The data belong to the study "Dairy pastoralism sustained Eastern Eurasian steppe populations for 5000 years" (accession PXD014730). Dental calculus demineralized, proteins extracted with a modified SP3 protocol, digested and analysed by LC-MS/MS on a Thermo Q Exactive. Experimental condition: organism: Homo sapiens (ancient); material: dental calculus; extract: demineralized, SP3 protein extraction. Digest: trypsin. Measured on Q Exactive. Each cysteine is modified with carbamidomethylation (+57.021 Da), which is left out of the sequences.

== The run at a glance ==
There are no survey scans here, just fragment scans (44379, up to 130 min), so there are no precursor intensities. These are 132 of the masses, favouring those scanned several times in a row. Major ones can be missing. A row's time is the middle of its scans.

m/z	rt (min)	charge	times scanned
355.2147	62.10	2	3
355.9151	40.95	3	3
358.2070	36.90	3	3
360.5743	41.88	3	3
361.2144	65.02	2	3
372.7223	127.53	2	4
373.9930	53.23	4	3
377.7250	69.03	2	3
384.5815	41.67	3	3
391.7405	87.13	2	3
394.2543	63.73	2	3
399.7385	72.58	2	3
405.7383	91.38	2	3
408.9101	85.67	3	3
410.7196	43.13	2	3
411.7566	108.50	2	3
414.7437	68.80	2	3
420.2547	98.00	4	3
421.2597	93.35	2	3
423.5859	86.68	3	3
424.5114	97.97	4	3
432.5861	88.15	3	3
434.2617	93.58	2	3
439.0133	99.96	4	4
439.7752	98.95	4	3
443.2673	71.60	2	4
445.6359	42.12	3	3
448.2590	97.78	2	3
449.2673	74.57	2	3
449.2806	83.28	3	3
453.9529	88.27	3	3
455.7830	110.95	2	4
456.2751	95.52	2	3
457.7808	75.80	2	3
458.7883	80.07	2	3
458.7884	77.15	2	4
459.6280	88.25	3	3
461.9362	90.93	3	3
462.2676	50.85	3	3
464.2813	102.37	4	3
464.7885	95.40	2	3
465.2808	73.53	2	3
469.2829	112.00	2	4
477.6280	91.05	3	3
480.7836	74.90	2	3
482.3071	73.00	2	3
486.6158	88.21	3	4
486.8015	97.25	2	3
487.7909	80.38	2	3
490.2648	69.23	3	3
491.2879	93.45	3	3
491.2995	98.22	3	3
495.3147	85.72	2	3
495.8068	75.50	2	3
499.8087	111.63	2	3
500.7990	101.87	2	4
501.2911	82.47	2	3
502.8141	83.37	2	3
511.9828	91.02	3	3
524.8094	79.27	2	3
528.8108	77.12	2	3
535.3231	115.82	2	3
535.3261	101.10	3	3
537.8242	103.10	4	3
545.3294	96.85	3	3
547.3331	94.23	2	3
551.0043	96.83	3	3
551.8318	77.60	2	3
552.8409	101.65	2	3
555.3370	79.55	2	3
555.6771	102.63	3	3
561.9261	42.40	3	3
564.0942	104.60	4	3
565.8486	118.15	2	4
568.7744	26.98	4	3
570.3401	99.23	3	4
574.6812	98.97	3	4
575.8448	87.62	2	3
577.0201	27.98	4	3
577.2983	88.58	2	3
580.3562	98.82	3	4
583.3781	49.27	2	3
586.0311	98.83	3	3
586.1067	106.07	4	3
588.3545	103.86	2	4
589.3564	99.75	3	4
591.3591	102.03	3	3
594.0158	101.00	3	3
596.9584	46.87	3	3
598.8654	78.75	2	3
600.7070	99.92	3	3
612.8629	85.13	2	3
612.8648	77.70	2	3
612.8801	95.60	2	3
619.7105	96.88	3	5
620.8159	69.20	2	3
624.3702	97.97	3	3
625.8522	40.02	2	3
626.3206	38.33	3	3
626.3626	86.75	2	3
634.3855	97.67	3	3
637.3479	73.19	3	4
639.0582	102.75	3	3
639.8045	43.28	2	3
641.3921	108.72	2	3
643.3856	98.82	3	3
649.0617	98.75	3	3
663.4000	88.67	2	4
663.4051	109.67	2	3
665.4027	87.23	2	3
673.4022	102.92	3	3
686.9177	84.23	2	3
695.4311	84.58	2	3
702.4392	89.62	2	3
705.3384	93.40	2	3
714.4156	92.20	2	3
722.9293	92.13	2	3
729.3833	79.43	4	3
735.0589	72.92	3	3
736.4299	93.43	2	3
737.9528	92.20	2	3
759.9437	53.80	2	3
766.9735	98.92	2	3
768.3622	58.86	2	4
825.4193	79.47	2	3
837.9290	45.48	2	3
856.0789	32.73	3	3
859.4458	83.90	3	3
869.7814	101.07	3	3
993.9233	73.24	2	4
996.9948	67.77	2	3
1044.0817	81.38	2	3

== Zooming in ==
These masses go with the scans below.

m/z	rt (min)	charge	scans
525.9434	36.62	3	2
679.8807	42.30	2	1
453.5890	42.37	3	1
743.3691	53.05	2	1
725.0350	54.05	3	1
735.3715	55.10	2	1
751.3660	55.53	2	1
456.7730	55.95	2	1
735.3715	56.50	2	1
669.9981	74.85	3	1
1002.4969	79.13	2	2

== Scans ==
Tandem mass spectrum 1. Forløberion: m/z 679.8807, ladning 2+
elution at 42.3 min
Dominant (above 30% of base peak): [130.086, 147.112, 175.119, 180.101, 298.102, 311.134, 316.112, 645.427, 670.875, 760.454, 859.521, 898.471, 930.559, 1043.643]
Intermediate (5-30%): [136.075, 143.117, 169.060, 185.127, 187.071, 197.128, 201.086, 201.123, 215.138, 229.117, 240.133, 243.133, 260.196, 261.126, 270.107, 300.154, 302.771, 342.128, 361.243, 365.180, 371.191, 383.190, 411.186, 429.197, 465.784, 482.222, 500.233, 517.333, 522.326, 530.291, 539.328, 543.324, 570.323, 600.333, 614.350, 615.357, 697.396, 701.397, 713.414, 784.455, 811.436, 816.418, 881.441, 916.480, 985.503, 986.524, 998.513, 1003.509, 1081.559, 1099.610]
Peptide candidates:
- EGELAVDKGVTIK - 0.99
Assigned peaks: y1 at 147.11 | y2 at 260.20 | y3 at 361.24 | y5 at 517.33 | y6 at 645.43 | y7 at 760.45 | y8 at 859.52 | y9 at 930.56 | y9 2+ at 465.78 | y10 at 1043.64 | y10 2+ at 522.33 | y12 2+ at 615.36 | b2 at 187.07 | b3 at 316.11 | b4 at 429.20 | b5 at 500.23 | b10 at 998.51 | y1-NH3 at 130.09 | b2-H2O at 169.06 | b3-H2O at 298.10 | b4-H2O at 411.19 | b5-H2O at 482.22 | b9-H2O at 881.44 | b11-H2O at 1081.56 | precursor-H2O 2+ at 670.88 | int LA at 185.13 | int TI-H2O at 197.13 | int VT at 201.12 | int TI at 215.14 | int EL at 243.13 | int GEL at 300.15 | int GELA at 371.19

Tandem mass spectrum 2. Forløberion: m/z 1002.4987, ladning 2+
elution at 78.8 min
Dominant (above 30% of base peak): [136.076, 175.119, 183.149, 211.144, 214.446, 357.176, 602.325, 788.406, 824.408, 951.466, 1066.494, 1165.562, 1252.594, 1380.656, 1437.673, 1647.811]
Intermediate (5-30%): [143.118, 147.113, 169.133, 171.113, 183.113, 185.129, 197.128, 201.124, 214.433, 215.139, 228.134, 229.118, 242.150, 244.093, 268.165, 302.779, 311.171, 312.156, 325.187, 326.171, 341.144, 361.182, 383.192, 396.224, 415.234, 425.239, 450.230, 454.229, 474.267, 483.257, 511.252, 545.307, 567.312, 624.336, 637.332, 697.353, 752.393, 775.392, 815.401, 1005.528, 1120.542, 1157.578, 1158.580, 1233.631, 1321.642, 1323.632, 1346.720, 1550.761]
Peptide candidates:
- IGADPLGGASVDYWGAIGER - 0.99
Assigned peaks: y1 at 175.12 | y3 at 361.18 | y4 at 474.27 | y5 at 545.31 | y6 at 602.33 | y7 at 788.41 | y8 at 951.47 | y9 at 1066.49 | y10 at 1165.56 | y11 at 1252.59 | y12 at 1323.63 | y13 at 1380.66 | y14 at 1437.67 | y15 at 1550.76 | y16 at 1647.81 | y16 2+ at 824.41 | b2 at 171.11 | b3 at 242.15 | b4 at 357.18 | b5 at 454.23 | b6 at 567.31 | b7 at 624.34 | b9 at 752.39 | y16-H2O 2+ at 815.40 | a2 at 143.12 | int PL-CO at 183.15 | int AI at 185.13 | int PL at 211.14 | int LGG at 228.13 | int GAD at 244.09 | int PLG at 268.17 | int PLGG at 325.19 | int DPL at 326.17 | int GADP at 341.14 | int DPLG at 383.19 | int PLGGA at 396.22 | int PLGGAS at 483.26 | Imm-Y at 136.08

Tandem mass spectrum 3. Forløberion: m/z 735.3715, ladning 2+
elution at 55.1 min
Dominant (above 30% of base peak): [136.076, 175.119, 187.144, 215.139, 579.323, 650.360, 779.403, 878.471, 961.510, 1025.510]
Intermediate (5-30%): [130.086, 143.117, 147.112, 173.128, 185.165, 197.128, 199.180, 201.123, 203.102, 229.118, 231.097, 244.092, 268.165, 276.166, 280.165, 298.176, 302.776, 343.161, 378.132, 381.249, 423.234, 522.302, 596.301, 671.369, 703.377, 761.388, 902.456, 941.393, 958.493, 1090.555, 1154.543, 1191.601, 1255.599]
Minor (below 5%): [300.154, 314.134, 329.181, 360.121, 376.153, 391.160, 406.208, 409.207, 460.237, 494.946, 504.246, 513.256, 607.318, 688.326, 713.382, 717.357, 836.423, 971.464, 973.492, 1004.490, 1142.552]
Peptide candidates:
- ITTEMVESGVFTR - 0.99
Assigned peaks: y1 at 175.12 | y2 at 276.17 | y3 at 423.23 | y4 at 522.30 | y5 at 579.32 | y9 at 1025.51 | y9 2+ at 513.26 | y10 at 1154.54 | y11 at 1255.60 | b2 at 215.14 | y3-NH3 at 406.21 | y9-H2O 2+ at 504.25 | b2-H2O at 197.13 | b3-H2O at 298.18 | a2 at 187.14

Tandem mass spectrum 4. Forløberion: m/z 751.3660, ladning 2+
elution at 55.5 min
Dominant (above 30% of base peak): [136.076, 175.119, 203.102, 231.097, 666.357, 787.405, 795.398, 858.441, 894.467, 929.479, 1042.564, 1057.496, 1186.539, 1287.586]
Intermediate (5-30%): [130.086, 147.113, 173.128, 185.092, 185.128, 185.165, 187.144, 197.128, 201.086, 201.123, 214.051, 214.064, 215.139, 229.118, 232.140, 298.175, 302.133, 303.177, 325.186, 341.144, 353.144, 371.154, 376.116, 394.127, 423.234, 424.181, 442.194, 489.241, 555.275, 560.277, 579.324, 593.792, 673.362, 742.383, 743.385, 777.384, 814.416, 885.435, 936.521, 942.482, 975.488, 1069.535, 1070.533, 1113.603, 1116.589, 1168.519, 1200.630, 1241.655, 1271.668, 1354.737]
Against scan 3, the neutral mass is about 31.99 Da heavier. Recurring here: that scan's b2, y1, y3 and y5. Shifted by that mass: scan 3's y9 to 1057.50, y10 to 1186.54, y11 to 1287.59.
Peptide candidates:
- ITTEM(+31.99)VESGVFTR - 0.90
Assigned peaks: y1 at 175.12 | y3 at 423.23 | y5 at 579.32 | y6 at 666.36 | y7 at 795.40 | y8 at 894.47 | y9 at 1057.50 | y10 at 1186.54 | y11 at 1287.59 | b2 at 215.14 | y7-H2O at 777.38 | y10-H2O at 1168.52 | b2-H2O at 197.13 | b3-H2O at 298.18 | a2 at 187.14 | int TEM(+31.99)-H2O at 376.12 | int TEM(+31.99) at 394.13

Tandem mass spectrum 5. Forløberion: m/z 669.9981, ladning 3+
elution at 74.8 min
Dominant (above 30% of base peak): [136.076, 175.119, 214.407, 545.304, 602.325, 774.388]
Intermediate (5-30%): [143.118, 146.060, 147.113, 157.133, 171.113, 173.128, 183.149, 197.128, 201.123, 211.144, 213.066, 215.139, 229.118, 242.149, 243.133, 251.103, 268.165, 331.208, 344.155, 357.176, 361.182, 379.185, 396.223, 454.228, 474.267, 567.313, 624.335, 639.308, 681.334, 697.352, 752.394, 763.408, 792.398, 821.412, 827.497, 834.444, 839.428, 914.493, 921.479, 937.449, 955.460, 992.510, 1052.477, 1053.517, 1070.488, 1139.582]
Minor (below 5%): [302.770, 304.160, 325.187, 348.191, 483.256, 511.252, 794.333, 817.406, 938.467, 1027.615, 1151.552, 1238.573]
Against scan 2, the neutral mass is about 3.99 Da heavier. Recurring here: scan 2's b6, b7, b9, y1, y3, y4, y5 and y6. Moved by the same mass: that scan's y7 to 792.40, y8 to 955.46, y9 to 1070.49.
Peptide candidates:
- IGADPLGGASVDYW(+3.99)GAIGER - 0.90
Assigned peaks: y1 at 175.12 | y2 at 304.16 | y3 at 361.18 | y4 at 474.27 | y5 at 545.30 | y6 at 602.33 | y7 at 792.40 | y8 at 955.46 | y9 at 1070.49 | b2 at 171.11 | b3 at 242.15 | b4 at 357.18 | b5 at 454.23 | b6 at 567.31 | b7 at 624.34 | b9 at 752.39 | b10 at 839.43 | b12 at 1053.52 | y3-NH3 at 344.16 | y7-H2O at 774.39 | y8-H2O at 937.45 | y9-H2O at 1052.48 | y10-H2O at 1151.55 | y11-H2O at 1238.57 | y16-H2O 2+ at 817.41 | b10-H2O at 821.41 | a2 at 143.12 | int PL-CO at 183.15 | int PL at 211.14 | int PLG at 268.17 | int PLGG at 325.19 | int PLGGA at 396.22 | int PLGGAS at 483.26 | Imm-Y at 136.08

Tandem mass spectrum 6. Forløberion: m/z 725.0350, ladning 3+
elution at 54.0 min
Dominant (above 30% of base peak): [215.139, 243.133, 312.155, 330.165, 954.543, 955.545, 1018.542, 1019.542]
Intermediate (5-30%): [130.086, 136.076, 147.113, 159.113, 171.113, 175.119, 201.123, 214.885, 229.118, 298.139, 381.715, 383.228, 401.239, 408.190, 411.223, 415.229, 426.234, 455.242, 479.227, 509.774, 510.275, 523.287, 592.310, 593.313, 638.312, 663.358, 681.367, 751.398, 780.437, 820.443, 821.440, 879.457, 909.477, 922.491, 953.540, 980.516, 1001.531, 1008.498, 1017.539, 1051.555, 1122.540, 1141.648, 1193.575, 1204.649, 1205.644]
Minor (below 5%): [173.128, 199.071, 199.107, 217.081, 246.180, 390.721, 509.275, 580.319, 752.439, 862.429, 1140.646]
Peptide candidates:
- GPRPTATVEAANEQLDNYVK - 0.99
Assigned peaks: y1 at 147.11 | y2 at 246.18 | y4 at 523.29 | y5 at 638.31 | y6 at 751.40 | y7 at 879.46 | y8 at 1008.50 | y9 at 1122.54 | y10 at 1193.58 | b6 at 580.32 | b7 at 681.37 | b8 at 780.44 | b8 2+ at 390.72 | b9 at 909.48 | b9 2+ at 455.24 | b10 at 980.52 | b11 at 1051.56 | y1-NH3 at 130.09 | y7-NH3 at 862.43 | b7-H2O at 663.36 | b8-H2O 2+ at 381.72 | a8 at 752.44 | int TVE-H2O at 312.16 | int TVE at 330.17 | Imm-Y at 136.08

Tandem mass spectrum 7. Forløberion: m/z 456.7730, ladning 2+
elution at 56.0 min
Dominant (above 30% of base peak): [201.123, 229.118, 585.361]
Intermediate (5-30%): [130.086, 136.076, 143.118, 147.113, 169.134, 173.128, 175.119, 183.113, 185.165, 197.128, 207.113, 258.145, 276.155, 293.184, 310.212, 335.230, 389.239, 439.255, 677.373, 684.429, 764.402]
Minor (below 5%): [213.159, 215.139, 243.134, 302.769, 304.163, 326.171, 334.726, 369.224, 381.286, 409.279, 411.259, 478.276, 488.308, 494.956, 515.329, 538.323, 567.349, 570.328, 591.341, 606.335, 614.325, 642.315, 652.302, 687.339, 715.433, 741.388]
Peptide candidates:
- DIVPVLEK - 0.95
Assigned peaks: y1 at 147.11 | y2 at 276.16 | y3 at 389.24 | y4 at 488.31 | y5 at 585.36 | y5 2+ at 293.18 | y6 at 684.43 | b2 at 229.12 | y1-NH3 at 130.09 | y2-H2O at 258.15 | y5-H2O at 567.35 | a2 at 201.12 | int VP-CO at 169.13 | int IV-CO at 185.17 | int VP at 197.13 | int IV at 213.16 | int LE-CO at 215.14 | int LE at 243.13 | int IVP at 310.21 | int IVPV at 409.28 | int PVLE at 439.26

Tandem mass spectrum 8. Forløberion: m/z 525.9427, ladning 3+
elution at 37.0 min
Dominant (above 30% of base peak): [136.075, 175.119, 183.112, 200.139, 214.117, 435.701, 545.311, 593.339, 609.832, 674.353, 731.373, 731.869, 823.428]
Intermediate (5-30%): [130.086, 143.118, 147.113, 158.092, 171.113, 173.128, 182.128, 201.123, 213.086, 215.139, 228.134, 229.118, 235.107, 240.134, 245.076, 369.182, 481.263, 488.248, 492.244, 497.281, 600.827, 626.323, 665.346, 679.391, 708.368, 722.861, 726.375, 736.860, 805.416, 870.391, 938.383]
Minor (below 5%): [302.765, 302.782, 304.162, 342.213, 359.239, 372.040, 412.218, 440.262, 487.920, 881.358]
Peptide candidates:
- LN(+0.98)EEKRPN(+0.98)SFLAR - 0.98
Assigned peaks: y1 at 175.12 | y3 at 359.24 | y5 at 593.34 | y6 at 708.37 | y7 at 805.42 | y8 2+ at 481.26 | y9 2+ at 545.31 | y10 2+ at 609.83 | y11 2+ at 674.35 | y12 2+ at 731.87 | y12 3+ at 488.25 | b2 at 229.12 | b8 2+ at 492.24 | y1-NH3 at 158.09 | y3-NH3 at 342.21 | y10-H2O 2+ at 600.83 | y11-H2O 2+ at 665.35 | y12-H2O 2+ at 722.86 | a2 at 201.12 | int PN(+0.98) at 213.09 | int SF at 235.11 | int N(+0.98)E at 245.08 | int KRPN(+0.98) at 497.28

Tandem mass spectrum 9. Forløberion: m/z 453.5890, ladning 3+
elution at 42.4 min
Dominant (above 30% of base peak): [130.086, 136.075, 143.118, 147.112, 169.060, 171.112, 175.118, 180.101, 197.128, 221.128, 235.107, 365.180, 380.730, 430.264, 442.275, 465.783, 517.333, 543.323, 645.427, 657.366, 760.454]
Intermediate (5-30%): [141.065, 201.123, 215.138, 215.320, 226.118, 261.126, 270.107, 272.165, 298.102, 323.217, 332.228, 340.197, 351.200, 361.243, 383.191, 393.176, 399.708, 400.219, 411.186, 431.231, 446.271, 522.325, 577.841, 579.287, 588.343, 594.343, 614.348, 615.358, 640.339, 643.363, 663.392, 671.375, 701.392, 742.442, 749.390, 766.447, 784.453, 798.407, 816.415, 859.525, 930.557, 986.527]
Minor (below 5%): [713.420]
The same neutral mass as scan 1, in a different charge state and at about the same time. Shared peaks include scan 1's y5, y6, y7, y8, y9, y9 2+, y10 2+ and y12 2+.
Peptide candidates:
- EGELAVDKGVTIK - 0.99
Assigned peaks: y1 at 147.11 | y3 at 361.24 | y5 at 517.33 | y6 at 645.43 | y6 2+ at 323.22 | y7 at 760.45 | y7 2+ at 380.73 | y8 at 859.53 | y8 2+ at 430.26 | y9 at 930.56 | y9 2+ at 465.78 | y10 2+ at 522.33 | y12 2+ at 615.36 | y1-NH3 at 130.09 | y7-H2O at 742.44 | y11-H2O 2+ at 577.84 | b2-H2O at 169.06 | b3-H2O at 298.10 | b4-H2O at 411.19 | int AV-CO at 143.12 | int AV at 171.11 | int TI-H2O at 197.13 | int VT at 201.12 | int TI at 215.14 | int VDKG at 400.22

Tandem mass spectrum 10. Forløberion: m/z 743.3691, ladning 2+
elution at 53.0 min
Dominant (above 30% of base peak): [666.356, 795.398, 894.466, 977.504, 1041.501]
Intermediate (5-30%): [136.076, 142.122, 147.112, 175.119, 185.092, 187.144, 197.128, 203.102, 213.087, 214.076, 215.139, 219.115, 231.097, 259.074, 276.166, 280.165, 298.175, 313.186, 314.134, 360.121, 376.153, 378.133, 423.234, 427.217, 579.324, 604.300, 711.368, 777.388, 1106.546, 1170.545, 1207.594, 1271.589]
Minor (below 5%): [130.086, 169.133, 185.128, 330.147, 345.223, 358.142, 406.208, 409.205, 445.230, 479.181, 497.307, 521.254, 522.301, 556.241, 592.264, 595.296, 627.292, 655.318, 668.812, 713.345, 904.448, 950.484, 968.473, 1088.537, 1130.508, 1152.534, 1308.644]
Against scan 3, this peptide measures about 16.00 Da heavier. The peaks in common include that scan's b2, y1, y2, y3, y4 and y5. Shifted by that mass, divided by the ion's charge: that scan's y9 to 1041.50, y9 2+ to 521.25, y10 to 1170.55, y11 to 1271.59.
Peptide candidates:
- ITTEM(+15.99)VESGVFTR - 0.99
Assigned peaks: y1 at 175.12 | y2 at 276.17 | y3 at 423.23 | y4 at 522.30 | y5 at 579.32 | y6 at 666.36 | y7 at 795.40 | y8 at 894.47 | y9 at 1041.50 | y9 2+ at 521.25 | y10 at 1170.55 | y11 at 1271.59 | b2 at 215.14 | b4 at 445.23 | b5 at 592.26 | y3-NH3 at 406.21 | y7-H2O at 777.39 | y9-CH4SO at 977.50 | y10-CH4SO at 1106.55 | y10-H2O at 1152.53 | y11-CH4SO at 1207.59 | y11-H2O 2+ at 627.29 | y12-CH4SO at 1308.64 | b2-H2O at 197.13 | b3-H2O at 298.18 | b4-H2O at 427.22 | a2 at 187.14 | precursor-CH4SO 2+ at 711.37 | int TT-H2O at 185.09 | int TT at 203.10 | int TE-H2O at 213.09 | int TE at 231.10 | int EM(+15.99)V-H2O at 358.14 | int TEM(+15.99)-H2O at 360.12 | int EM(+15.99)V at 376.15 | int TEM(+15.99) at 378.13 | int TTEM(+15.99) at 479.18

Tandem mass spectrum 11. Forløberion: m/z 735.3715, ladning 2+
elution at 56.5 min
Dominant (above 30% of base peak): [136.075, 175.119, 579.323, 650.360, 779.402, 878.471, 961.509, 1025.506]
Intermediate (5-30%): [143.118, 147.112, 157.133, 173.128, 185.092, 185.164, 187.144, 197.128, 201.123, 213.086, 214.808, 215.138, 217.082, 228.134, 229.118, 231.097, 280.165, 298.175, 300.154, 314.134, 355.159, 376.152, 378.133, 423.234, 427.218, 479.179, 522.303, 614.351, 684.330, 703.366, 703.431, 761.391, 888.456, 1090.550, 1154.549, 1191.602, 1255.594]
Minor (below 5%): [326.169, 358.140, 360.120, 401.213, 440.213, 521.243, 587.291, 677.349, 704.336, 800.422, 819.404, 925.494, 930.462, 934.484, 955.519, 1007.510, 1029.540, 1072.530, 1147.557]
Same precursor as scan 3. Recurring here: that scan's b2, y1, y3, y4, y5, y9, y10 and y11.
Peptide candidates:
- ITTEMVESGVFTR - 0.99
Assigned peaks: y1 at 175.12 | y3 at 423.23 | y4 at 522.30 | y5 at 579.32 | y9 at 1025.51 | y10 at 1154.55 | y11 at 1255.59 | b2 at 215.14 | b2-H2O at 197.13 | b3-H2O at 298.18 | b4-H2O at 427.22 | a2 at 187.14

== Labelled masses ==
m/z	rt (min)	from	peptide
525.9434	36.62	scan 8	LN(+0.98)EEKRPN(+0.98)SFLAR
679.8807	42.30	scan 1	EGELAVDKGVTIK
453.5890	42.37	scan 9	EGELAVDKGVTIK
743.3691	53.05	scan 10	ITTEM(+15.99)VESGVFTR
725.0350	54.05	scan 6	GPRPTATVEAANEQLDNYVK
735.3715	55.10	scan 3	ITTEMVESGVFTR
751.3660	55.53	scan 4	ITTEM(+31.99)VESGVFTR
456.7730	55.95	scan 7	DIVPVLEK
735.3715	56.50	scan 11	ITTEMVESGVFTR
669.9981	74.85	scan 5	IGADPLGGASVDYW(+3.99)GAIGER
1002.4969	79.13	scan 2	IGADPLGGASVDYWGAIGER